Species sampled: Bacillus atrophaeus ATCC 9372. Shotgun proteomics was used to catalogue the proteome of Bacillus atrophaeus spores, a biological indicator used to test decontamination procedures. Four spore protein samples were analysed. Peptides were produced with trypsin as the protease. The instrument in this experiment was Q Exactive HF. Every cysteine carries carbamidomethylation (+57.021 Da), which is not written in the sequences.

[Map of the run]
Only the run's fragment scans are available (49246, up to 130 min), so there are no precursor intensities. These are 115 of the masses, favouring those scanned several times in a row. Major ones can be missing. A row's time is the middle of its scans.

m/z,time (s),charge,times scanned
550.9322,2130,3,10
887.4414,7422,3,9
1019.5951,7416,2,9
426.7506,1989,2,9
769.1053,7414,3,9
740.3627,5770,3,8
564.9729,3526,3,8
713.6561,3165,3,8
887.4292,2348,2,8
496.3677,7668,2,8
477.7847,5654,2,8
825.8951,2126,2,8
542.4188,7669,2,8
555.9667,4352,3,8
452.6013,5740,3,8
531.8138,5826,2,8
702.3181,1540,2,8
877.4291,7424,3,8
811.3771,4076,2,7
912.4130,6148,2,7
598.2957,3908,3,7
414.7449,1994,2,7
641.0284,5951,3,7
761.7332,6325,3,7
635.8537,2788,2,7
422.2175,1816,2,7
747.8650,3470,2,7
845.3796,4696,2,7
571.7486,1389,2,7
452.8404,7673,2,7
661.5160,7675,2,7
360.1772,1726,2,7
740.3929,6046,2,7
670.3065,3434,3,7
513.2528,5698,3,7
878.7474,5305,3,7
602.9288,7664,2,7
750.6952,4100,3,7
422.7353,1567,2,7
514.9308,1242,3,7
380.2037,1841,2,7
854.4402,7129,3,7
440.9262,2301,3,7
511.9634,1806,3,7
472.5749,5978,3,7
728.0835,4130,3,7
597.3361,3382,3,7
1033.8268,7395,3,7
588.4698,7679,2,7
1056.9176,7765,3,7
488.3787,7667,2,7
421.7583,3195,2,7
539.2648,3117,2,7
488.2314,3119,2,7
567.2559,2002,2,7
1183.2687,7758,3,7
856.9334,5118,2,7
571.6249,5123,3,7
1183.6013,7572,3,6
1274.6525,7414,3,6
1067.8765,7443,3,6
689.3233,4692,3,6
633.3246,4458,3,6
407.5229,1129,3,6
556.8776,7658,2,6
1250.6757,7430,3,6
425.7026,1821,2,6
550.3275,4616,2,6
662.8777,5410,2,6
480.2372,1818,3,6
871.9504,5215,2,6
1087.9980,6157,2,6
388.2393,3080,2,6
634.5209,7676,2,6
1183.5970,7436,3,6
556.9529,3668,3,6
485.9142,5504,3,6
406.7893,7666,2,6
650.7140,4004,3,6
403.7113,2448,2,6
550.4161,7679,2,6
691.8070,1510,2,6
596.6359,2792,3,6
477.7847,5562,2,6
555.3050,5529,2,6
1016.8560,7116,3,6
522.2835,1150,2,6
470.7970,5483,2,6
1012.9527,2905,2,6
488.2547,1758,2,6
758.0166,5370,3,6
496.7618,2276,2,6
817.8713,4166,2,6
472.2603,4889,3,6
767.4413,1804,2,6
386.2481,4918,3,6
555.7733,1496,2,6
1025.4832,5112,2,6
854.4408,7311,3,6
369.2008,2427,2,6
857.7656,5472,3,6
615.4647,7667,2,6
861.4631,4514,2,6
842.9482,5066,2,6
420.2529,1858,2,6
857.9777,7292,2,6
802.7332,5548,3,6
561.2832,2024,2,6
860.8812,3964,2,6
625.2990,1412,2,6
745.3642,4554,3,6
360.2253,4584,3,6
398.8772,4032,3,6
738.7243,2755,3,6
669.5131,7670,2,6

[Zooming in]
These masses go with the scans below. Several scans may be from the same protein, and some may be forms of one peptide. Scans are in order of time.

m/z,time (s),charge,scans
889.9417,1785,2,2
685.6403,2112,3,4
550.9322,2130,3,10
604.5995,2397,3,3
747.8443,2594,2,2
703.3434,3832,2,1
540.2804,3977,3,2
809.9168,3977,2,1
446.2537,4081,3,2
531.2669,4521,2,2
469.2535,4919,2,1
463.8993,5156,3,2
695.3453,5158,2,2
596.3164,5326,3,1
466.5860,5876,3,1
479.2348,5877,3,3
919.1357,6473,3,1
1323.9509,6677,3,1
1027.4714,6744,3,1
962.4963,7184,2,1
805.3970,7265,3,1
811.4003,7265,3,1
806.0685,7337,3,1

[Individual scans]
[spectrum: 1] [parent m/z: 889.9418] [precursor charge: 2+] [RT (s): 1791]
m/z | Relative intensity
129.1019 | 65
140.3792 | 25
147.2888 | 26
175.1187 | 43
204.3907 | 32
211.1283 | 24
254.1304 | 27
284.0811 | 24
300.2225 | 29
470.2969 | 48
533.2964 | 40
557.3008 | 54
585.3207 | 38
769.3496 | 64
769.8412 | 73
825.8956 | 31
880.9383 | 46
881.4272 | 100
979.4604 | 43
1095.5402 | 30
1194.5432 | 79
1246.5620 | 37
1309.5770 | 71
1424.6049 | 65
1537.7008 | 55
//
Marked peaks: 175.1187 y1, 533.2964 y4, 979.4604 y8, 1194.5432 y10, 1309.5770 y11, 1424.6049 y12, 1537.7008 y13, 769.3496 y13++, 825.8956 y14++, 470.2969 b4, 585.3207 b5, 1246.5620 b11, 880.9383 prec-H2O++, 881.4272 prec-NH3++
Peptide: KLLDDSQTETDETKR (secure)
Protein: Oligopeptide ABC transporter (Binding lipoprotein) (BATR1942_03350, A0ABM5LUU7)

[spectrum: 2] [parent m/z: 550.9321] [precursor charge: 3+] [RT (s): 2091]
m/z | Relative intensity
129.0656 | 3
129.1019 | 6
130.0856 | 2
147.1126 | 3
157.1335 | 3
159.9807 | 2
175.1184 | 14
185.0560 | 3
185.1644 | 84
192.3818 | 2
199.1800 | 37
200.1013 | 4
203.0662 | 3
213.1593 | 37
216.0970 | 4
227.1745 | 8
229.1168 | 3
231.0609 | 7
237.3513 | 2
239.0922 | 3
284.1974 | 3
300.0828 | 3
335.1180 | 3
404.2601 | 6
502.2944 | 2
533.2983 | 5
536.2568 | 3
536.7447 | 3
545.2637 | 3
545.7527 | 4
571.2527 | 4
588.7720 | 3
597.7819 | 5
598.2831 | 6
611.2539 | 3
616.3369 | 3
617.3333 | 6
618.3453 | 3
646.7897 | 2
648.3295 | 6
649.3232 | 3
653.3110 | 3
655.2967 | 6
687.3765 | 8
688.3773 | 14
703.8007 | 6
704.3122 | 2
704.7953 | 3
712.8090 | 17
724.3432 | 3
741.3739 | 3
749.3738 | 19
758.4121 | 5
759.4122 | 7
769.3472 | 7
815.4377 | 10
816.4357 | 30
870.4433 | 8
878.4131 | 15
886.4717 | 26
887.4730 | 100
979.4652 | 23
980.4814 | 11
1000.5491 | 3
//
Relative to scan 1, the neutral mass is about 128.09 Da lighter. Recurring here: that scan's y1, y4, y8 and y13++.
Marked peaks: 175.1184 y1, 404.2601 y3, 533.2983 y4, 648.3295 y5, 749.3738 y6, 878.4131 y7, 979.4652 y8, 597.7819 y10++, 655.2967 y11++, 712.8090 y12++, 769.3472 y13++, 227.1745 b2, 545.7527 y9-NH3++, 588.7720 y10-H2O++, 703.8007 y12-H2O++, 199.1800 a2, 598.2831 y10++ isotope
Peptide: LLDDSQTETDETKR (secure)
Protein: Oligopeptide ABC transporter (Binding lipoprotein) (BATR1942_03350, A0ABM5LUU7)
Apparently also in the isolation window: VIAGAANNQLK (2+), giving 147.1126 y1, 213.1593 b2, 284.1974 b3, 502.2944 y4, 616.3369 y5, 687.3765 y6, 758.4121 y7, 815.4377 y8, 886.4717 y9

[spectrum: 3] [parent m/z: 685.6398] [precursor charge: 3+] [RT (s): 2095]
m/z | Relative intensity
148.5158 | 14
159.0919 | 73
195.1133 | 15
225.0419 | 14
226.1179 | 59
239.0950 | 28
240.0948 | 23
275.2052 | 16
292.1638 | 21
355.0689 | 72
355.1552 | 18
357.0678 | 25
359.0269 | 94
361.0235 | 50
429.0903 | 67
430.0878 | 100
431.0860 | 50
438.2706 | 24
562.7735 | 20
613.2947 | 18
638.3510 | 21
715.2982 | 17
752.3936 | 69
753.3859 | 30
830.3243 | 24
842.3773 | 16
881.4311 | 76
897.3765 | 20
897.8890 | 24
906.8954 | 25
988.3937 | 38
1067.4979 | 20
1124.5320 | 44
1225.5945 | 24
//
Marked peaks: 275.2052 y2, 438.2706 y3, 638.3510 y5, 752.3936 y6, 881.4311 y7, 1067.4979 y8, 1124.5320 y9, 562.7735 y9++, 1225.5945 y10, 613.2947 y10++, 715.2982 b7, 830.3243 b8, 988.3937 b10, 897.3765 y16-H2O++, 897.8890 y16-NH3++, 226.1179 b2-H2O, 355.1552 b3-H2O, 292.1638 int(YK), 159.0919 imm W
Peptide: DKEGGNNDTGWENAEYKK (secure)
Protein: Oligopeptide ABC transporter (Binding lipoprotein) (BATR1942_03350, A0ABM5LUU7)

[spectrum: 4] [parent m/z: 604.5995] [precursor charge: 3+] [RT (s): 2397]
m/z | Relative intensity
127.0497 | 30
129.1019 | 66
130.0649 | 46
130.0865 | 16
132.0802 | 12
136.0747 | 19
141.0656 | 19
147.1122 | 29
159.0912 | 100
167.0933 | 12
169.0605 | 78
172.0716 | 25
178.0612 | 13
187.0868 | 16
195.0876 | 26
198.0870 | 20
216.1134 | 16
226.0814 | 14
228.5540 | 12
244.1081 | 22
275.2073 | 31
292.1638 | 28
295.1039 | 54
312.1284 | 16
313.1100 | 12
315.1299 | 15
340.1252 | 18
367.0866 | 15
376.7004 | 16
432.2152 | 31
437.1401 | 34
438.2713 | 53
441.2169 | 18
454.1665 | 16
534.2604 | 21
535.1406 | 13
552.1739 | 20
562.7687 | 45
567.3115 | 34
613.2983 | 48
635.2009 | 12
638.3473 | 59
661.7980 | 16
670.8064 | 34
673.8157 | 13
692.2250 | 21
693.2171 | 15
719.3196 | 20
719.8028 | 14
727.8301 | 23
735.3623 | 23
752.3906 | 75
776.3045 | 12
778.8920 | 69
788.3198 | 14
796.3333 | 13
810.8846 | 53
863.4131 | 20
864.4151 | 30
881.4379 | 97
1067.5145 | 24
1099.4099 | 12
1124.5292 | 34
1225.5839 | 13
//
Relative to scan 3, the neutral mass is about 243.12 Da lighter. Shared peaks include scan 3's y5, y6, y7, y8, y9, y9++, y10 and y10++.
Marked peaks: 147.1122 y1, 275.2073 y2, 438.2713 y3, 567.3115 y4, 638.3473 y5, 752.3906 y6, 376.7004 y6++, 881.4379 y7, 441.2169 y7++, 1067.5145 y8, 534.2604 y8++, 1124.5292 y9, 562.7687 y9++, 1225.5839 y10, 613.2983 y10++, 670.8064 y11++, 727.8301 y12++, 129.1019 y1-H2O, 130.0865 y1-NH3, 735.3623 y6-NH3, 863.4131 y7-H2O, 864.4151 y7-NH3, 432.2152 y7-H2O++, 661.7980 y11-H2O++, 719.3196 y12-NH3++, 169.0605 b2-H2O, 226.0814 b3-H2O, 340.1252 b4-H2O, 454.1665 b5-H2O, 172.0716 int(GN), 216.1134 int(GW-CO), 244.1081 int(GW), 292.1638 int(YK), 315.1299 int(ENA), 136.0747 imm Y, 159.0912 imm W
Peptide: EGGNNDTGWENAEYKK (secure)
Protein: Oligopeptide ABC transporter (Binding lipoprotein) (BATR1942_03350, A0ABM5LUU7)

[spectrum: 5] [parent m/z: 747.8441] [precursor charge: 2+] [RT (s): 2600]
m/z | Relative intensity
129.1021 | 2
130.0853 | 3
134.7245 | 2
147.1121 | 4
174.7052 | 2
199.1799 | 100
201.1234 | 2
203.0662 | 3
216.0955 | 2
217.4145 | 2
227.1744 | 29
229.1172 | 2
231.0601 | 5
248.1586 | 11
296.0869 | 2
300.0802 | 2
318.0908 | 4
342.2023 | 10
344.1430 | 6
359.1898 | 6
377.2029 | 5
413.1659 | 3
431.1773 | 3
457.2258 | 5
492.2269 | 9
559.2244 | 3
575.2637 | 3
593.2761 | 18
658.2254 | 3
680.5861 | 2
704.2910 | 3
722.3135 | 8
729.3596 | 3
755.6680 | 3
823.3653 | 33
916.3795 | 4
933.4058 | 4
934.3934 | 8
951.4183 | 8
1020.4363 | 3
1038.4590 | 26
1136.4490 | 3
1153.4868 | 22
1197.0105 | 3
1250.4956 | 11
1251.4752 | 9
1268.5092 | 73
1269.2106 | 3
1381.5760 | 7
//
Against scan 2, the neutral mass is about 156.10 Da lighter. Shared peaks include that scan's b2. Shifted by that mass: scan 2's y3 to 248.1586 (y2 here), y4 to 377.2029 (y3 here), y5 to 492.2269 (y4 here), y6 to 593.2761 (y5 here), y7 to 722.3135 (y6 here).
Marked peaks: 147.1121 y1, 248.1586 y2, 377.2029 y3, 492.2269 y4, 593.2761 y5, 722.3135 y6, 823.3653 y7, 951.4183 y8, 1038.4590 y9, 1153.4868 y10, 1268.5092 y11, 1381.5760 y12, 227.1744 b2, 342.2023 b3, 457.2258 b4, 129.1021 y1-H2O, 130.0853 y1-NH3, 359.1898 y3-H2O, 575.2637 y5-H2O, 933.4058 y8-H2O, 934.3934 y8-NH3, 1020.4363 y9-H2O, 1136.4490 y10-NH3, 1250.4956 y11-H2O, 1251.4752 y11-NH3, 199.1799 a2, 201.1234 int(LD-CO), 203.0662 int(DS), 216.0955 int(SQ), 229.1172 int(LD), 231.0601 int(DD), 300.0802 int(DDS-H2O), 318.0908 int(DDS), 344.1430 int(LDD), 431.1773 int(LDDS)
Peptide: LLDDSQTETDETK (secure)
Protein: Oligopeptide ABC transporter (Binding lipoprotein) (BATR1942_03350, A0ABM5LUU7)

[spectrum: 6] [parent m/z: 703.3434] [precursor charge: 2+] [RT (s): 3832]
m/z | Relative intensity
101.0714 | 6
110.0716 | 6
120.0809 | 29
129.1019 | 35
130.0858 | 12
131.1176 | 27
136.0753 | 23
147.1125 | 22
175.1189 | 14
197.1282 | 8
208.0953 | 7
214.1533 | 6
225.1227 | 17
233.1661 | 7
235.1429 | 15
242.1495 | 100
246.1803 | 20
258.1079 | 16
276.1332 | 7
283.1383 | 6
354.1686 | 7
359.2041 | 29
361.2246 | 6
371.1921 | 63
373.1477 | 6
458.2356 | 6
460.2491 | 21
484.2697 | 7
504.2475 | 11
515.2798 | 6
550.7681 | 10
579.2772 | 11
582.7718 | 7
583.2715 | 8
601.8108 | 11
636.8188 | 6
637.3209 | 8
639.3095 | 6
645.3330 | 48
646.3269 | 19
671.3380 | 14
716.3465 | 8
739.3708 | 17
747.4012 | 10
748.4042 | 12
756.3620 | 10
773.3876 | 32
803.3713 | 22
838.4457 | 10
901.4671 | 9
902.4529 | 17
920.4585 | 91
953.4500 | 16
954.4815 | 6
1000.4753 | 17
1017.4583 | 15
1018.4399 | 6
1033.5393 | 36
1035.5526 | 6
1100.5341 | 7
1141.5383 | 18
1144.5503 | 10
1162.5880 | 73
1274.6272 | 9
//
Marked peaks: 147.1125 y1, 246.1803 y2, 579.2772 y5, 716.3465 y6, 803.3713 y7, 902.4529 y8, 1017.4583 y9, 582.7718 y10++, 639.3095 y11++, 242.1495 b3, 504.2475 b5, 129.1019 y1-H2O, 130.0858 y1-NH3, 515.2798 y5-CH4SO, 739.3708 y7-CH4SO, 838.4457 y8-CH4SO, 1100.5341 y10-CH4SO, 550.7681 y10-CH4SO++, 101.0714 a2, 214.1533 a3, 671.3380 prec-CH4SO++, 110.0716 imm H, 120.0809 imm F, 583.2715 y10++ isotope
Peptide: AGLFDVSHM(ox)GEVK (secure)
Protein: Aminomethyltransferase (gcvT, A0ABN3ZFM5)
Apparently also in the isolation window: IQEIFQGQTPSR (2+), giving 175.1189 y1, 359.2041 y3, 371.1921 b3, 460.2491 y4, 645.3330 y6, 773.3876 y7, 920.4585 y8, 1033.5393 y9, 1162.5880 y10

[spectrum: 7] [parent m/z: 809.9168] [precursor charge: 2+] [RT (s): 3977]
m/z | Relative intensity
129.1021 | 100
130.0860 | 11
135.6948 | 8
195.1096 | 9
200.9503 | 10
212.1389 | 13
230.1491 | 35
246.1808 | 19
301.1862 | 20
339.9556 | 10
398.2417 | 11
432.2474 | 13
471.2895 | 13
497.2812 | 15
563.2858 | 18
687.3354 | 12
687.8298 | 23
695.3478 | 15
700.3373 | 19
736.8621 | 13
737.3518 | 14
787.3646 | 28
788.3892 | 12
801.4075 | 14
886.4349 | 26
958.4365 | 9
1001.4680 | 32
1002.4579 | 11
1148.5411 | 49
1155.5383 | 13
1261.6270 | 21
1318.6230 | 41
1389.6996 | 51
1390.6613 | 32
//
Marked peaks: 246.1808 y2, 432.2474 y4, 563.2858 y5, 700.3373 y6, 787.3646 y7, 886.4349 y8, 1001.4680 y9, 1148.5411 y10, 1261.6270 y11, 1318.6230 y12, 1389.6996 y13, 695.3478 y13++, 230.1491 b2, 301.1862 b3, 471.2895 b5, 687.3354 b13++, 736.8621 b14++, 129.1021 y1-H2O, 130.0860 y1-NH3, 212.1389 b2-H2O, 801.4075 prec-NH3++
Peptide: TKAGLFDVSHMGEVK (secure)
Protein: Aminomethyltransferase (gcvT, A0ABN3ZFM5)

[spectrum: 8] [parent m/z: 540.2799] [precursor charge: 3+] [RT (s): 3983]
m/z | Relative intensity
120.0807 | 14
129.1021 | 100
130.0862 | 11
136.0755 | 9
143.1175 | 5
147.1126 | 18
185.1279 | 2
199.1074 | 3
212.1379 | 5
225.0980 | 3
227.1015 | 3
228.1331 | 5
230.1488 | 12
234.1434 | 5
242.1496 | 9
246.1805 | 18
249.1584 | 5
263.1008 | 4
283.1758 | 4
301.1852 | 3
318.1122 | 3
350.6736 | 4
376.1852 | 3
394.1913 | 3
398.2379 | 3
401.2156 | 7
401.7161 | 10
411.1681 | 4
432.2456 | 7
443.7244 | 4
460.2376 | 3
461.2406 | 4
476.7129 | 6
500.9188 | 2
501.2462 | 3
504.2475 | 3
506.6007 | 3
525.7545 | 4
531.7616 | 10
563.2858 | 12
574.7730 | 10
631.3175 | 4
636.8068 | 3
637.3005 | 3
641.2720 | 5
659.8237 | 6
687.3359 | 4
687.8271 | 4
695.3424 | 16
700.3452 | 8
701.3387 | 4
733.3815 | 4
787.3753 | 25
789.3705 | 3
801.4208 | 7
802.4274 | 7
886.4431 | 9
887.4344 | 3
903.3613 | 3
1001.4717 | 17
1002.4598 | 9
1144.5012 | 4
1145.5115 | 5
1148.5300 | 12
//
The same neutral mass as scan 7, in a different charge state and at about the same time. Shared peaks include that scan's y4, y5, y6, y7, y8, y9, y10 and y13++.
Marked peaks: 147.1126 y1, 246.1805 y2, 432.2456 y4, 563.2858 y5, 700.3452 y6, 350.6736 y6++, 787.3753 y7, 394.1913 y7++, 886.4431 y8, 443.7244 y8++, 1001.4717 y9, 501.2462 y9++, 1148.5300 y10, 574.7730 y10++, 631.3175 y11++, 659.8237 y12++, 695.3424 y13++, 230.1488 b2, 301.1852 b3, 733.3815 b7, 687.3359 b13++, 129.1021 y1-H2O, 130.0862 y1-NH3, 212.1379 b2-H2O, 283.1758 b3-H2O, 225.0980 int(SH), 242.1496 int(AGL), 263.1008 int(FD), 318.1122 int(MGE), 376.1852 int(LFD), 120.0807 imm F
Peptide: TKAGLFDVSHMGEVK (secure)
Protein: Aminomethyltransferase (gcvT, A0ABN3ZFM5)

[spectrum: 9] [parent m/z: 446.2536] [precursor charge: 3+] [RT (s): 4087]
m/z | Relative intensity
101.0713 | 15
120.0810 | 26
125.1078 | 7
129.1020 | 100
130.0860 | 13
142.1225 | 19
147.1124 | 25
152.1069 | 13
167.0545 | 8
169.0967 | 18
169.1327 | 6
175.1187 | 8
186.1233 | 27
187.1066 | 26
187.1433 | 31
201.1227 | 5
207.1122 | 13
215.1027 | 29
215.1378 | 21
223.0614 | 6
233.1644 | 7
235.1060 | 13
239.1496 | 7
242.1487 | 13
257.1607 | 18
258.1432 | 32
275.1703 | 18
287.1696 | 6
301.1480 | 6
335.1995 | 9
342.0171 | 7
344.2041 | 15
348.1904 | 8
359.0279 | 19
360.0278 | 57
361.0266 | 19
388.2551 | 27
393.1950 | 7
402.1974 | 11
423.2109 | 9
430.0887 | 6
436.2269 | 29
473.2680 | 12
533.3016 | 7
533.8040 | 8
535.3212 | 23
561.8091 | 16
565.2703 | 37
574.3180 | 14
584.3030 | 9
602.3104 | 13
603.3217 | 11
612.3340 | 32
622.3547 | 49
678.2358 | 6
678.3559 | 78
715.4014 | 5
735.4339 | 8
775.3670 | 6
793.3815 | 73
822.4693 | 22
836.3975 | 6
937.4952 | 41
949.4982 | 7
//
Marked peaks: 147.1124 y1, 275.1703 y2, 388.2551 y3, 535.3212 y4, 622.3547 y5, 735.4339 y6, 822.4693 y7, 937.4952 y8, 533.3016 y9++, 561.8091 y10++, 612.3340 y11++, 215.1378 b2, 258.1432 b5++, 602.3104 b6, 715.4014 b7, 949.4982 b9, 129.1020 y1-H2O, 130.0860 y1-NH3, 257.1607 y2-H2O, 603.3217 y11-H2O++, 584.3030 b6-H2O, 187.1433 a2, 574.3180 a6, 287.1696 int(TGK), 301.1480 int(GKD), 348.1904 int(LSF), 402.1974 int(TGKD), 101.0713 imm Q, 120.0810 imm F, 533.8040 y9++ isotope
Peptide: LTGKDSLSFLQK (secure)
Protein: Aminomethyltransferase (gcvT, A0ABN3ZFM5)
Apparently also in the isolation window: VDLENFR (2+), giving 175.1187 y1, 215.1027 b2, 436.2269 y3, 565.2703 y4, 678.3559 y5, 793.3815 y6

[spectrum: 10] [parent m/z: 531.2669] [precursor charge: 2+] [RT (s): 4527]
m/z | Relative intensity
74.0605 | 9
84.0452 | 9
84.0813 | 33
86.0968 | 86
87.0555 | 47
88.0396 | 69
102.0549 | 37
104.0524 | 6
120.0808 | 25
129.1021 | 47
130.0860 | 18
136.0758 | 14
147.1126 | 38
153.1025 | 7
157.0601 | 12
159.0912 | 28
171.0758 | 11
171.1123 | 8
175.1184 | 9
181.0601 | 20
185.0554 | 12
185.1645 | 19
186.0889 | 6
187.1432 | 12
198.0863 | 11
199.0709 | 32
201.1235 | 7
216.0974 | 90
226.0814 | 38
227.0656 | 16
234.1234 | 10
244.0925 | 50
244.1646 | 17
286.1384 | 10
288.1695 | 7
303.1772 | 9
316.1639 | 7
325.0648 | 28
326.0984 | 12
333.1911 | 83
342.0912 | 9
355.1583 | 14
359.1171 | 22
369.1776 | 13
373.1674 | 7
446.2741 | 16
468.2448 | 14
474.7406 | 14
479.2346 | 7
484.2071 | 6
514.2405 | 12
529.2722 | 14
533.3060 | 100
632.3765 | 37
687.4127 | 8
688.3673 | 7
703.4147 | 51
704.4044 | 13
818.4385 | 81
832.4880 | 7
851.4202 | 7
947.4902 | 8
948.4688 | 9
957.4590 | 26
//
Marked peaks: 147.1126 y1, 333.1911 y2, 446.2741 y3, 533.3060 y4, 632.3765 y5, 703.4147 y6, 818.4385 y7, 947.4902 y8, 244.0925 b2, 359.1171 b3, 129.1021 y1-H2O, 130.0860 y1-NH3, 316.1639 y2-NH3, 226.0814 b2-H2O, 227.0656 b2-NH3, 342.0912 b3-NH3, 87.0555 a1, 216.0974 a2, 171.1123 int(AV), 201.1235 int(SL), 286.1384 int(DAV), 84.0452 imm E-H2O, 84.0813 imm K-NH3, 86.0968 imm L/I, 88.0396 imm D, 102.0549 imm E, 159.0912 imm W
Peptide: NEDAVSLWK (secure)
Protein: Aminomethyltransferase (gcvT, A0ABN3ZFM5)

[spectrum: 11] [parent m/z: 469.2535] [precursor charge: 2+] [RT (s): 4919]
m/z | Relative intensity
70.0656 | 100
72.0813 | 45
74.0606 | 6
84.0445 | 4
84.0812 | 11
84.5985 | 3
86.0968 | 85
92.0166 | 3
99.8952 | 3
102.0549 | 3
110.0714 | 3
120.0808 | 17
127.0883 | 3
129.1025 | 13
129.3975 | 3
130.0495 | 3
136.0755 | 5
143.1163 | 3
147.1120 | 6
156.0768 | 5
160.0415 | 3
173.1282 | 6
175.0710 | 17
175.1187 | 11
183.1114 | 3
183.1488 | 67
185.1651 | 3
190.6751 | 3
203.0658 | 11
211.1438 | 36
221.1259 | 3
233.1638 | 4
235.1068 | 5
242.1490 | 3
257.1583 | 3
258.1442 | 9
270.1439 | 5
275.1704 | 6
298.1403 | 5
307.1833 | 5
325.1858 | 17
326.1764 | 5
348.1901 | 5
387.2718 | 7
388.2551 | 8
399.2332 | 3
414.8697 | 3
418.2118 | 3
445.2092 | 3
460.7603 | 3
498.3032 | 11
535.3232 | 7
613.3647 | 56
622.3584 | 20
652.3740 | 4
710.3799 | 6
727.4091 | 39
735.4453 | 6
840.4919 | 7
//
Relative to scan 9, this peptide measures about 399.25 Da lighter. The peaks in common include scan 9's y1, y2, y3, y4, y5 and y6. Shifted by that mass: that scan's b6 to 203.0658 (b2 here).
Marked peaks: 147.1120 y1, 275.1704 y2, 388.2551 y3, 535.3232 y4, 622.3584 y5, 735.4453 y6, 203.0658 b2, 129.1025 y1-H2O, 257.1583 y2-H2O, 258.1442 y2-NH3, 298.1403 b3-H2O, 175.0710 a2, 348.1901 int(LSF), 84.0445 imm Q-NH3, 84.0812 imm K-NH3, 86.0968 imm L/I, 120.0808 imm F
Peptide: DSLSFLQK (secure)
Protein: Aminomethyltransferase (gcvT, A0ABN3ZFM5)

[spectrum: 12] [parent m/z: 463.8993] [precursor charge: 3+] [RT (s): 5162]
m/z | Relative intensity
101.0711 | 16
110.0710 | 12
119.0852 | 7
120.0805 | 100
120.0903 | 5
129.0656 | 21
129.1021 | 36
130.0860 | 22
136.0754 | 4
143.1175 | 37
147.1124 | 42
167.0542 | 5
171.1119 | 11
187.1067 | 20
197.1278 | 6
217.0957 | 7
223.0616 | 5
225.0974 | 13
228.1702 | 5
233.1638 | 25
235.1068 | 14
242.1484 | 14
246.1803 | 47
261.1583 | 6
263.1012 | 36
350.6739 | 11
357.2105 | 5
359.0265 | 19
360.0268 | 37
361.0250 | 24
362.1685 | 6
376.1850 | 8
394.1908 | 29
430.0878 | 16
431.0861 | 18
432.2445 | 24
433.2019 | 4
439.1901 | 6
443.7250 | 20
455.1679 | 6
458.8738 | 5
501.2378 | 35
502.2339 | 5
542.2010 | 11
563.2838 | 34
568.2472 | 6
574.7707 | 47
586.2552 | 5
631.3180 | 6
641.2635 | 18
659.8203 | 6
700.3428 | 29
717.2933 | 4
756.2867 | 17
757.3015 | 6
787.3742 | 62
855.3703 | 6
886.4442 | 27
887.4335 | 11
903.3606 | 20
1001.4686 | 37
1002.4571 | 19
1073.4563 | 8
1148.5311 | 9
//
Compared with scan 6, this peptide measures about 16.00 Da lighter. The peaks in common include that scan's b3, y1 and y2. Moved by the same mass: scan 6's y5 to 563.2838, y6 to 700.3428, y7 to 787.3742, y8 to 886.4442, y9 to 1001.4686.
Marked peaks: 147.1124 y1, 246.1803 y2, 432.2445 y4, 563.2838 y5, 700.3428 y6, 350.6739 y6++, 787.3742 y7, 394.1908 y7++, 886.4442 y8, 443.7250 y8++, 1001.4686 y9, 501.2378 y9++, 1148.5311 y10, 574.7707 y10++, 631.3180 y11++, 659.8203 y12++, 129.0656 b2, 242.1484 b3, 129.1021 y1-H2O, 130.0860 y1-NH3, 228.1702 y2-H2O, 357.2105 y3-H2O, 101.0711 a2, 143.1175 int(GL-CO), 171.1119 int(GL), 187.1067 int(VS), 225.0974 int(SH), 233.1638 int(LF-CO), 235.1068 int(FD-CO), 261.1583 int(LF), 263.1012 int(FD), 362.1685 int(FDV), 376.1850 int(LFD), 439.1901 int(DVSH), 455.1679 int(HMGE), 110.0710 imm H, 120.0805 imm F
Peptide: AGLFDVSHMGEVK (secure)
Protein: Aminomethyltransferase (gcvT, A0ABN3ZFM5)

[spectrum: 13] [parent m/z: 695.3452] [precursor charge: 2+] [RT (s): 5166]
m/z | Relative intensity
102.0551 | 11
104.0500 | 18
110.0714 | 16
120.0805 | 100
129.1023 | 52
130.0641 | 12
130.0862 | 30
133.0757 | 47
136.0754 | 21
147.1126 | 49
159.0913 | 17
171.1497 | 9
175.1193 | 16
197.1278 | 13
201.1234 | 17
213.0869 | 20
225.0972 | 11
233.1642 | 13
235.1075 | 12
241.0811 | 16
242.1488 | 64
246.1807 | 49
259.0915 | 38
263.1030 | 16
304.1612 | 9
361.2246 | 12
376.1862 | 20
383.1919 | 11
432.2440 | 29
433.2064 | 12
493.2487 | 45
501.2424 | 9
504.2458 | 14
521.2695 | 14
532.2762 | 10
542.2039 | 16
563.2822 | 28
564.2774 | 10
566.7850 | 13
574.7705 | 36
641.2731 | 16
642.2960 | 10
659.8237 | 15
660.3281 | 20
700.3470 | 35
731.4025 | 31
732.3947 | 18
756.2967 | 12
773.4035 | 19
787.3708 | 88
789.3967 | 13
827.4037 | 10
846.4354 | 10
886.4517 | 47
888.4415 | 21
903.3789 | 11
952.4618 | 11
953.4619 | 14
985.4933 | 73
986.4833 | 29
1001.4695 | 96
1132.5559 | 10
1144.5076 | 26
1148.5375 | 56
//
Same neutral mass as scan 12, in a different charge state and at about the same time. The peaks in common include scan 12's y6, y7, y8, y9, y9++, y10, y10++ and y12++.
Marked peaks: 147.1126 y1, 246.1807 y2, 432.2440 y4, 563.2822 y5, 700.3470 y6, 787.3708 y7, 886.4517 y8, 1001.4695 y9, 501.2424 y9++, 1148.5375 y10, 574.7705 y10++, 659.8237 y12++, 242.1488 b3, 504.2458 b5, 827.4037 b8, 1144.5076 b11, 129.1023 y1-H2O, 130.0862 y1-NH3, 225.0972 int(SH), 235.1075 int(FD-CO), 263.1030 int(FD), 376.1862 int(LFD), 433.2064 int(GLFD), 102.0551 imm E, 104.0500 imm M, 110.0714 imm H, 120.0805 imm F, 660.3281 y12++ isotope
Peptide: AGLFDVSHMGEVK (secure)
Protein: Aminomethyltransferase (gcvT, A0ABN3ZFM5)

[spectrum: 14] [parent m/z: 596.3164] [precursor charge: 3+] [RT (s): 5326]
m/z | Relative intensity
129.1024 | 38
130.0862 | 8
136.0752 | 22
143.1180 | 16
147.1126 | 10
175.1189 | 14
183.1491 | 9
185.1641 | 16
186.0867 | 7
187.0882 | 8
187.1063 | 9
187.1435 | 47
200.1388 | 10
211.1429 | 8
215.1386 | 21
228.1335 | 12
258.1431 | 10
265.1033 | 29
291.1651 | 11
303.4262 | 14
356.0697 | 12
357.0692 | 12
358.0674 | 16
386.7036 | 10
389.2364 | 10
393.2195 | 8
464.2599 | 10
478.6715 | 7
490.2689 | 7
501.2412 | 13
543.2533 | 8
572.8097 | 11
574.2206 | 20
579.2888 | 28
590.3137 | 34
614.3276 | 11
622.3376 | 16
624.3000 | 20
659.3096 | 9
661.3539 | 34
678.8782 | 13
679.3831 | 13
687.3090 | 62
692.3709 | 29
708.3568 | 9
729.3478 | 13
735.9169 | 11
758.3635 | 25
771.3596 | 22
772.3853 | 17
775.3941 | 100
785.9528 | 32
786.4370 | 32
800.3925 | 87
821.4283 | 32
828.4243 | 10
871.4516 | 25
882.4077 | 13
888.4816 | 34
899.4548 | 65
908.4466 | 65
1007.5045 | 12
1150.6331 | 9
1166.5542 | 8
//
Marked peaks: 147.1126 y1, 389.2364 y3, 590.3137 y5, 661.3539 y6, 775.3941 y7, 888.4816 y8, 574.2206 b5, 687.3090 b6, 800.3925 b7, 899.4548 b8, 129.1024 y1-H2O, 130.0862 y1-NH3, 258.1431 y2-H2O, 758.3635 y7-NH3, 871.4516 y8-NH3, 659.3096 a6, 186.0867 int(NA), 200.1388 int(IN-CO), 228.1335 int(IN), 501.2412 int(SHYL), 136.0752 imm Y
Peptide: ADSHYLLVINASNIEK (secure)
Protein: Aminomethyltransferase (gcvT, A0ABN3ZFM5)
Apparently also in the isolation window: ADVSELDAFAR (2+), giving 175.1189 y1, 464.2599 y4, 579.2888 y5, 692.3709 y6, 908.4466 y8

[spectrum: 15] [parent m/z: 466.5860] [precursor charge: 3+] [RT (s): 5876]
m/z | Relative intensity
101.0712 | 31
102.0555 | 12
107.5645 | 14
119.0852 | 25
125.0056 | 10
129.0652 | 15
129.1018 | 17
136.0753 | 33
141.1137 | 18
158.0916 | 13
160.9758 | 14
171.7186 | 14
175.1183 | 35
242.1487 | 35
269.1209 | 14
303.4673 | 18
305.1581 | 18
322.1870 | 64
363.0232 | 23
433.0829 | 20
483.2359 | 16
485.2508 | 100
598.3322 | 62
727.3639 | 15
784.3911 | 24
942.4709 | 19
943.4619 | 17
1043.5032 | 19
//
Marked peaks: 175.1183 y1, 322.1870 y2, 485.2508 y3, 598.3322 y4, 727.3639 y5, 784.3911 y6, 942.4709 y8, 1043.5032 y9, 129.0652 b2, 242.1487 b3, 158.0916 y1-NH3, 305.1581 y2-NH3, 101.0712 a2, 102.0555 imm E, 136.0753 imm Y
Peptide: GAILTGTGEIYFR (secure)
Protein: Oligopeptide ABC transporter (Binding lipoprotein) (BATR1942_03350, A0ABM5LUU7)

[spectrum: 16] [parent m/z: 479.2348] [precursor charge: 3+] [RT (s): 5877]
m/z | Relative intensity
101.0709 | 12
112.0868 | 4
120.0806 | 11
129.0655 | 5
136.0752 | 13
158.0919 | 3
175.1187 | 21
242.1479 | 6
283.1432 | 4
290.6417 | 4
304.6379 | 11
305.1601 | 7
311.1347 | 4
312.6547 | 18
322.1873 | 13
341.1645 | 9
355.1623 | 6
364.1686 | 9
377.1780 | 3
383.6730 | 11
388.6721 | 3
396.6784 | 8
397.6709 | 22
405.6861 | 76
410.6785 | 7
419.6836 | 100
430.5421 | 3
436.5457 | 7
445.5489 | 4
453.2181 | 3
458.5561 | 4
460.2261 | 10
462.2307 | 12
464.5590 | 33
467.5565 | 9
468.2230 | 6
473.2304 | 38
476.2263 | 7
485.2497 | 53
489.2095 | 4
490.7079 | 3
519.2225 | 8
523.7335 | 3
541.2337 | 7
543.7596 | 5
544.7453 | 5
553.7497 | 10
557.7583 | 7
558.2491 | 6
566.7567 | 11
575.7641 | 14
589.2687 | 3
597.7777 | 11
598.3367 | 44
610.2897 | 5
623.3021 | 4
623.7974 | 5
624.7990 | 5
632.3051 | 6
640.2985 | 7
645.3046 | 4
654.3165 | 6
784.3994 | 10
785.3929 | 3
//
Compared with scan 15, the neutral mass is about 37.95 Da heavier. The peaks in common include scan 15's b2, b3, y1, y2, y3 and y4.
Marked peaks: 175.1187 y1, 322.1873 y2, 485.2497 y3, 598.3367 y4, 490.7079 y8++, 541.2337 y9++, 597.7777 y10++, 654.3165 y11++, 436.5457 y11+++, 460.2261 y12+++, 129.0655 b2, 242.1479 b3, 158.0919 y1-NH3, 305.1601 y2-NH3, 468.2230 y3-NH3, 589.2687 y10-NH3++, 645.3046 y11-H2O++, 101.0709 a2, 473.2304 prec-H2O+++, 112.0868 imm R-NH3, 120.0806 imm F, 136.0752 imm Y
Peptide: GAILTGTGEIYFR and a calcium ion in place of two protons (+37.947 Da), position not fixed by the fragments (probable)
Protein: Oligopeptide ABC transporter (Binding lipoprotein) (BATR1942_03350, A0ABM5LUU7)

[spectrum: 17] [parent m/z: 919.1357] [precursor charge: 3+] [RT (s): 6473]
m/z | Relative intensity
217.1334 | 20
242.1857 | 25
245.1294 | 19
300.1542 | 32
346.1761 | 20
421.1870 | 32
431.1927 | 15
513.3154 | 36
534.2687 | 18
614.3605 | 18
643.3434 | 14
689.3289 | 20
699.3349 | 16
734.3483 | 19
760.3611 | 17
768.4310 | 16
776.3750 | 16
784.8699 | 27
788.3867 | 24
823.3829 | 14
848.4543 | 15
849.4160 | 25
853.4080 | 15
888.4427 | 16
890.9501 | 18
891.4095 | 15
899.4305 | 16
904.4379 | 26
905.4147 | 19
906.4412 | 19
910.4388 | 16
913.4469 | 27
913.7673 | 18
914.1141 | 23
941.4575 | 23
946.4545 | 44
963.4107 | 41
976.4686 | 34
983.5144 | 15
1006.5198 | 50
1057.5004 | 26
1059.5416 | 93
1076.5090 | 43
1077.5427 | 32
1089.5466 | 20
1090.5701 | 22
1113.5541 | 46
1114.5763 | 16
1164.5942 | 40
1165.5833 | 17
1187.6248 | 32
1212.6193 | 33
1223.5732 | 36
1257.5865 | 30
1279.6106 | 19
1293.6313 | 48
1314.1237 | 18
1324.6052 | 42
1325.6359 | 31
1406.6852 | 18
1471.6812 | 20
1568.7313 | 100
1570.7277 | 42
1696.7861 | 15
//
Marked peaks: 421.1870 y4, 534.2687 y5, 734.3483 y7, 963.4107 y9, 1076.5090 y10, 1223.5732 y11, 1324.6052 y12, 1471.6812 y13, 1568.7313 y14, 784.8699 y14++, 1257.5865 y23++, 1314.1237 y24++, 242.1857 b2, 689.3289 b6, 788.3867 b7, 946.4545 b9, 1059.5416 b10, 1187.6248 b11, 776.3750 y14-NH3++, 913.4469 prec-NH3+++, 217.1334 int(PF-CO), 245.1294 int(PF), 346.1761 int(PFT)
Peptide: KLTACDVSALKPFTFLNDAEIGGCK (secure)
Protein: Aminomethyltransferase (gcvT, A0ABN3ZFM5)
Apparently also in the isolation window: IADMLESAGTFSTPLQR (2+), giving 300.1542 b3, 431.1927 b4, 614.3605 y5, 848.4543 y7, 1006.5198 y9, 1164.5942 y11, 1293.6313 y12

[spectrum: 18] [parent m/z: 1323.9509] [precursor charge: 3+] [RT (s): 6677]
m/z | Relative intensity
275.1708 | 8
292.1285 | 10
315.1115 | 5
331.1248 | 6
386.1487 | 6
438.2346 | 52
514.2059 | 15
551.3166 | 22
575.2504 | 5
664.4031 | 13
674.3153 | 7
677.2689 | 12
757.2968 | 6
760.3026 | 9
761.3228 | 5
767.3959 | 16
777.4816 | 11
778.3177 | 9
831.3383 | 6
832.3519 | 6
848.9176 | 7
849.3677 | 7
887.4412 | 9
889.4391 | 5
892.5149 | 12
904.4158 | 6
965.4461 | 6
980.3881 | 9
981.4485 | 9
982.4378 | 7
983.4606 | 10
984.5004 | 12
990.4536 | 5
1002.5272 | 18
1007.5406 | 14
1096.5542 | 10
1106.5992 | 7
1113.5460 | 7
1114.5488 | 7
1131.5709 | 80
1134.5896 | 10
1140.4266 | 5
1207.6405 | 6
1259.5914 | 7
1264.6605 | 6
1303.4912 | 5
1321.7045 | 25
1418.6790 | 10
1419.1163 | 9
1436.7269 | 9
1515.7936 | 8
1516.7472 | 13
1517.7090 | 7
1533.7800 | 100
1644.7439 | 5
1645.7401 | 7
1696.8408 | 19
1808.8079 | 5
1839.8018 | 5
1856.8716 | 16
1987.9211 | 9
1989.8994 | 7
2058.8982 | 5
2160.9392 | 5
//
Marked peaks: 275.1708 y2, 438.2346 y3, 551.3166 y4, 664.4031 y5, 777.4816 y6, 892.5149 y7, 1007.5406 y8, 1106.5992 y9, 1207.6405 y10, 1264.6605 y11, 1321.7045 y12, 1436.7269 y13, 1533.7800 y14, 767.3959 y14++, 1696.8408 y15, 848.9176 y15++, 1856.8716 y16, 1987.9211 y17, 575.2504 b5, 674.3153 b6, 889.4391 b8, 1002.5272 b9, 1131.5709 b10, 1644.7439 b15, 904.4158 b16++, 990.4536 b18++, 1515.7936 y14-H2O, 1516.7472 y14-NH3, 984.5004 b9-H2O, 1113.5460 b10-H2O, 1114.5488 b10-NH3, 981.4485 b18-H2O++, 292.1285 int(QY), 315.1115 int(PGC), 331.1248 int(TND), 386.1487 int(PGCA), 514.2059 int(PGCAQ), 677.2689 int(PGCAQY), 1645.7401 b15 isotope
Peptide: LMTNDVSKLEPGCAQYTAMCYPDGGTVDDLLIYQK with an M+3 precursor (probable)
Protein: Aminomethyltransferase (gcvT, A0ABN3ZFM5)

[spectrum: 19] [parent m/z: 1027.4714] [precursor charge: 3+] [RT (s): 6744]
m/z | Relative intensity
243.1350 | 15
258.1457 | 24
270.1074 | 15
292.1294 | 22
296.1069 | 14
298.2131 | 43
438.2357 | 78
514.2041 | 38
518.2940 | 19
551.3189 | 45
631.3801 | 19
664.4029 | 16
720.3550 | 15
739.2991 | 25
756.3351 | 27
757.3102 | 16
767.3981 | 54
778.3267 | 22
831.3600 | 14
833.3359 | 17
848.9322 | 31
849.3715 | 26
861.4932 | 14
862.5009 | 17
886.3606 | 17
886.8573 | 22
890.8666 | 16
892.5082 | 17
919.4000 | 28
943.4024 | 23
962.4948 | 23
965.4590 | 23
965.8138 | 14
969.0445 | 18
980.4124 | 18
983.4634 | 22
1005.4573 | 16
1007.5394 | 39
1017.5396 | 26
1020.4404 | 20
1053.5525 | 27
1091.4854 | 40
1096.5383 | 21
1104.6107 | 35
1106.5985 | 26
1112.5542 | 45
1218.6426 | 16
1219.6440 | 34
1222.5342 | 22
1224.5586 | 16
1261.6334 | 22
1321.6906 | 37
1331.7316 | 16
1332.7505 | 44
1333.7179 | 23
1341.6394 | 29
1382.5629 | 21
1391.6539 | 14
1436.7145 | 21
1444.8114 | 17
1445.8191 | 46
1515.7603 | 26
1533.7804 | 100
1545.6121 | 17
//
Marked peaks: 438.2357 y3, 551.3189 y4, 664.4029 y5, 892.5082 y7, 1007.5394 y8, 1106.5985 y9, 1321.6906 y12, 1436.7145 y13, 1533.7804 y14, 767.3981 y14++, 848.9322 y15++, 243.1350 b2, 756.3351 b7, 919.4000 b8, 1020.4404 b9, 1091.4854 b10, 1222.5342 b11, 1382.5629 b12, 1545.6121 b13, 258.1457 y2-NH3, 1515.7603 y14-H2O, 739.2991 b7-NH3, 270.1074 int(PDG), 292.1294 int(QY), 514.2041 int(PGCAQ), 518.2940 int(LIYQ)
Peptide: LEPGCAQYTAMCYPDGGTVDDLLIYQK with an M+2 precursor (secure)
Protein: Aminomethyltransferase (gcvT, A0ABN3ZFM5)

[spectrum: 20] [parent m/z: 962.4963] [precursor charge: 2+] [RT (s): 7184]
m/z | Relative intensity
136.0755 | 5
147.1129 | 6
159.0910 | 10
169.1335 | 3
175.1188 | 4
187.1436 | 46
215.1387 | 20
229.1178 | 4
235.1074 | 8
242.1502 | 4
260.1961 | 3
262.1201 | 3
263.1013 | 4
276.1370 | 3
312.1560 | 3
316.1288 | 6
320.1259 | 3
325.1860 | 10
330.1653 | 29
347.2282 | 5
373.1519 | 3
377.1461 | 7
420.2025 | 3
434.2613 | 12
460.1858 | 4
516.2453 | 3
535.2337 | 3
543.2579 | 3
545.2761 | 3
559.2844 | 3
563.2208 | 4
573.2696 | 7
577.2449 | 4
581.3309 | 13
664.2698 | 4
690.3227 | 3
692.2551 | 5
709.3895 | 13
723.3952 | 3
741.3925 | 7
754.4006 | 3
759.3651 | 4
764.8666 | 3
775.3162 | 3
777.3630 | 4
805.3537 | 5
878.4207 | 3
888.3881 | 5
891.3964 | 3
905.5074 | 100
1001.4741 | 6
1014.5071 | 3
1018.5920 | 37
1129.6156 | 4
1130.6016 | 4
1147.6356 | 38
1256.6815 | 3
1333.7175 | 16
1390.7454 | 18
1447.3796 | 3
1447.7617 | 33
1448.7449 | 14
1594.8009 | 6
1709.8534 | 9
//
Marked peaks: 147.1129 y1, 260.1961 y2, 347.2282 y3, 434.2613 y4, 581.3309 y5, 709.3895 y6, 905.5074 y8, 1018.5920 y9, 1147.6356 y10, 1333.7175 y11, 1390.7454 y12, 1447.7617 y13, 1709.8534 y15, 215.1387 b2, 330.1653 b3, 777.3630 b7, 1129.6156 y10-H2O, 1130.6016 y10-NH3, 312.1560 b3-H2O, 516.2453 b5-H2O, 573.2696 b6-H2O, 888.3881 b8-H2O, 1001.4741 b9-H2O, 187.1436 a2, 229.1178 int(ID), 235.1074 int(FS), 262.1201 int(FGG), 263.1013 int(DF), 316.1288 int(WE), 320.1259 int(DFG), 325.1860 int(PVQ), 373.1519 int(GWE), 377.1461 int(DFGG), 559.2844 int(PVQFS), 159.0910 imm W
Peptide: TIDFGGWELPVQFSSIK (secure)
Protein: Aminomethyltransferase (gcvT, A0ABN3ZFM5)

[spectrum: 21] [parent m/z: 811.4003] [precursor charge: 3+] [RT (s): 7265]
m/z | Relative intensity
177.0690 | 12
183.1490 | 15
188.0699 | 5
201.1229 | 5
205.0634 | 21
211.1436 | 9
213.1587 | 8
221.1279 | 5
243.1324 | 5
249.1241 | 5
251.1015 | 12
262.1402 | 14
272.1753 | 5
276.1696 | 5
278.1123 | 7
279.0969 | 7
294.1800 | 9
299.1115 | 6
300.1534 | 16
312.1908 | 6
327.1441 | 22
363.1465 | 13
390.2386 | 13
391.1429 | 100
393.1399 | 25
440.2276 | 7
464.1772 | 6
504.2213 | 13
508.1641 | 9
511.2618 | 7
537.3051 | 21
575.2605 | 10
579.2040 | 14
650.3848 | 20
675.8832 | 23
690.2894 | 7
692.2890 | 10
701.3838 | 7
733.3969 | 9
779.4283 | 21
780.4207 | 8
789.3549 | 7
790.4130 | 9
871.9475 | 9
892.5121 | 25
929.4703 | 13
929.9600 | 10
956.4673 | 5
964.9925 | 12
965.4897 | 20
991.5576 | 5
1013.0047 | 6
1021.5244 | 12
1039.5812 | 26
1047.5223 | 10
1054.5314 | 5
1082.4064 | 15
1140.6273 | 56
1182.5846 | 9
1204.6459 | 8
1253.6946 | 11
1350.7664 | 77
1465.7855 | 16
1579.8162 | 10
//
Marked peaks: 262.1402 y2, 390.2386 y3, 537.3051 y4, 650.3848 y5, 779.4283 y6, 892.5121 y7, 1039.5812 y8, 1140.6273 y9, 1253.6946 y10, 1350.7664 y11, 675.8832 y11++, 1465.7855 y12, 733.3969 y12++, 1579.8162 y13, 790.4130 y13++, 871.9475 y14++, 929.4703 y15++, 964.9925 y16++, 1021.5244 y17++, 205.0634 b2, 391.1429 b3, 504.2213 b4, 575.2605 b5, 690.2894 b6, 1082.4064 b9, 956.4673 y16-NH3++, 1013.0047 y17-NH3++, 327.1441 b3-CH4SO, 440.2276 b4-CH4SO, 511.2618 b5-CH4SO, 789.3549 b7-CH4SO, 177.0690 a2, 363.1465 a3, 183.1490 int(PI-CO), 211.1436 int(PI), 221.1279 int(TF-CO), 243.1324 int(LE), 249.1241 int(TF), 251.1015 int(DY-CO), 276.1696 int(FK), 278.1123 int(YN), 279.0969 int(DY), 294.1800 int(PIT-H2O), 300.1534 int(LAD), 312.1908 int(PIT), 393.1399 int(DYN), 464.1772 int(ADYN), 508.1641 int(DYND), 701.3838 int(PITFLE), 965.4897 y16++ isotope
Peptide: M(ox)GWLADYNDPITFLELFKDK (secure)
Protein: Oligopeptide ABC transporter (Binding lipoprotein) (BATR1942_03350, A0ABM5LUU7)

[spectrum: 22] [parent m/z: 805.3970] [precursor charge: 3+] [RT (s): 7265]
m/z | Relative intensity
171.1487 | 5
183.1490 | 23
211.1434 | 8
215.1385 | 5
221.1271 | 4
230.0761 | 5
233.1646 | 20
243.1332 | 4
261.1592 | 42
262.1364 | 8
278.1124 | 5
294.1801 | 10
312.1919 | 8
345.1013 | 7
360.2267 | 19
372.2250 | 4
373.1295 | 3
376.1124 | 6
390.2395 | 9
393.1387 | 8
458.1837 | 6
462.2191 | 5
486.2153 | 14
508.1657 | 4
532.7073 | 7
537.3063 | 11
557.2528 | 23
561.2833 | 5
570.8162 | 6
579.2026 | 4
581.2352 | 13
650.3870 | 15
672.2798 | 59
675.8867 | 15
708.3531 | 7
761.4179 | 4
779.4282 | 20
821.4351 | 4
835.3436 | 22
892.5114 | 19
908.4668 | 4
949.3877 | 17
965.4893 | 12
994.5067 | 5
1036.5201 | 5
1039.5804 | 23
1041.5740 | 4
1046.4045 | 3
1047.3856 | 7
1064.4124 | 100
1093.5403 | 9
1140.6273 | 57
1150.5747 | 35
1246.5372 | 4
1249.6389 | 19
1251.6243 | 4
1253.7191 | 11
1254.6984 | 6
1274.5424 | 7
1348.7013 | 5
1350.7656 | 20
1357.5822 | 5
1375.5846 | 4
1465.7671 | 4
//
Marked peaks: none made
Peptide: no confident match

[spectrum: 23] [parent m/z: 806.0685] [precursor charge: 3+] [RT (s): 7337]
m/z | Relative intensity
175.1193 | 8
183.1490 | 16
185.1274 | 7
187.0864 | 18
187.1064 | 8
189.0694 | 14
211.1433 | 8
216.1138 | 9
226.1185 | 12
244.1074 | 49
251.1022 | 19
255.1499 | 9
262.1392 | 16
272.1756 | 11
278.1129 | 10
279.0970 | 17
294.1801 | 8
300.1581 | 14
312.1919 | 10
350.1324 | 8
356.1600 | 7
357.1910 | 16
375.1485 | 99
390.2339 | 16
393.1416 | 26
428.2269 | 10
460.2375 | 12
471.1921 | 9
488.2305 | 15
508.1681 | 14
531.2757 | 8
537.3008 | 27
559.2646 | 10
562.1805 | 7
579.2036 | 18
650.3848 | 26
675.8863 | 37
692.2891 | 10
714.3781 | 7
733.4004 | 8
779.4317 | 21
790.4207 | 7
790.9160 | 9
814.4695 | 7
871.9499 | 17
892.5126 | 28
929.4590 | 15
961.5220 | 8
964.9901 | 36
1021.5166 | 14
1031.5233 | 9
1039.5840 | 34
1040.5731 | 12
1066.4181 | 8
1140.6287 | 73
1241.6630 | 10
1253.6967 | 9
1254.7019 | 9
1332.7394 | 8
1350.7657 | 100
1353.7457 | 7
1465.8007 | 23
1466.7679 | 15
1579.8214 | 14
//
Compared with scan 21, the neutral mass is about 16.00 Da lighter. The peaks in common include scan 21's y12, y12++, y13, y13++, y14++, y15++, y16++ and y17++. Shifted by that mass: that scan's b2 to 189.0694, b3 to 375.1485, b4 to 488.2305, b5 to 559.2646, b9 to 1066.4181.
Marked peaks: 262.1392 y2, 390.2339 y3, 537.3008 y4, 650.3848 y5, 779.4317 y6, 892.5126 y7, 1039.5840 y8, 1140.6287 y9, 1253.6967 y10, 1350.7657 y11, 675.8863 y11++, 1465.8007 y12, 733.4004 y12++, 1579.8214 y13, 790.4207 y13++, 871.9499 y14++, 929.4590 y15++, 964.9901 y16++, 1021.5166 y17++, 189.0694 b2, 375.1485 b3, 488.2305 b4, 559.2646 b5, 1066.4181 b9, 187.1064 y3-NH3++, 1332.7394 y11-H2O, 460.2375 a4, 531.2757 a5, 183.1490 int(PI-CO), 185.1274 int(LA), 211.1433 int(PI), 216.1138 int(GW-CO), 244.1074 int(GW), 251.1022 int(DY-CO), 278.1129 int(YN), 279.0970 int(DY), 294.1801 int(PIT-H2O), 312.1919 int(PIT), 350.1324 int(ADY), 357.1910 int(GWL), 393.1416 int(DYN), 428.2269 int(GWLA), 508.1681 int(DYND), 790.9160 y13++ isotope, 1254.7019 y10 isotope
Peptide: MGWLADYNDPITFLELFKDK (secure)
Protein: Oligopeptide ABC transporter (Binding lipoprotein) (BATR1942_03350, A0ABM5LUU7)

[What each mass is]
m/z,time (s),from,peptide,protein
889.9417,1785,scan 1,KLLDDSQTETDETKR,Oligopeptide ABC transporter (Binding lipoprotein) (A0ABM5LUU7)
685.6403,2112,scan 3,DKEGGNNDTGWENAEYKK,Oligopeptide ABC transporter (Binding lipoprotein) (A0ABM5LUU7)
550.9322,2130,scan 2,LLDDSQTETDETKR,Oligopeptide ABC transporter (Binding lipoprotein) (A0ABM5LUU7)
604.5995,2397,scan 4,EGGNNDTGWENAEYKK,Oligopeptide ABC transporter (Binding lipoprotein) (A0ABM5LUU7)
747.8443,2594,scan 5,LLDDSQTETDETK,Oligopeptide ABC transporter (Binding lipoprotein) (A0ABM5LUU7)
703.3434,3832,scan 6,AGLFDVSHM(ox)GEVK,gcvT
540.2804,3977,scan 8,TKAGLFDVSHMGEVK,gcvT
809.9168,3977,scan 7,TKAGLFDVSHMGEVK,gcvT
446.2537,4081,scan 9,LTGKDSLSFLQK,gcvT
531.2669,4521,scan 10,NEDAVSLWK,gcvT
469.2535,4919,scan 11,DSLSFLQK,gcvT
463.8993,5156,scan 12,AGLFDVSHMGEVK,gcvT
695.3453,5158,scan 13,AGLFDVSHMGEVK,gcvT
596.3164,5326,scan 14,ADSHYLLVINASNIEK,gcvT
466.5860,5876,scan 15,GAILTGTGEIYFR,Oligopeptide ABC transporter (Binding lipoprotein) (A0ABM5LUU7)
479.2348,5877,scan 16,"GAILTGTGEIYFR and a calcium ion in place of two protons (+37.947 Da), position not fixed by the fragments",Oligopeptide ABC transporter (Binding lipoprotein) (A0ABM5LUU7)
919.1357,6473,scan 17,KLTACDVSALKPFTFLNDAEIGGCK,gcvT
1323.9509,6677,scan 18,LMTNDVSKLEPGCAQYTAMCYPDGGTVDDLLIYQK with an M+3 precursor,gcvT
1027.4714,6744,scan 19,LEPGCAQYTAMCYPDGGTVDDLLIYQK with an M+2 precursor,gcvT
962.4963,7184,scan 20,TIDFGGWELPVQFSSIK,gcvT
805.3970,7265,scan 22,unknown,-
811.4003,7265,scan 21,M(ox)GWLADYNDPITFLELFKDK,Oligopeptide ABC transporter (Binding lipoprotein) (A0ABM5LUU7)
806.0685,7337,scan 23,MGWLADYNDPITFLELFKDK,Oligopeptide ABC transporter (Binding lipoprotein) (A0ABM5LUU7)

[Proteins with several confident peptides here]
- Scans 1, 2, 3, 4, 5, 15, 16, 21 and 23: 7 peptides of Oligopeptide ABC transporter (Binding lipoprotein) (BATR1942_03350, A0ABM5LUU7). These scans cover residues 444-493 and 528-540 of its 545 residues.
- Scans 6, 7, 8, 9, 10, 11, 12, 13, 14, 17, 18, 19 and 20: 10 peptides of Aminomethyltransferase (gcvT, A0ABN3ZFM5). These scans cover residues 18-34, 42-119, 157-181 and 201-209 of its 364 residues.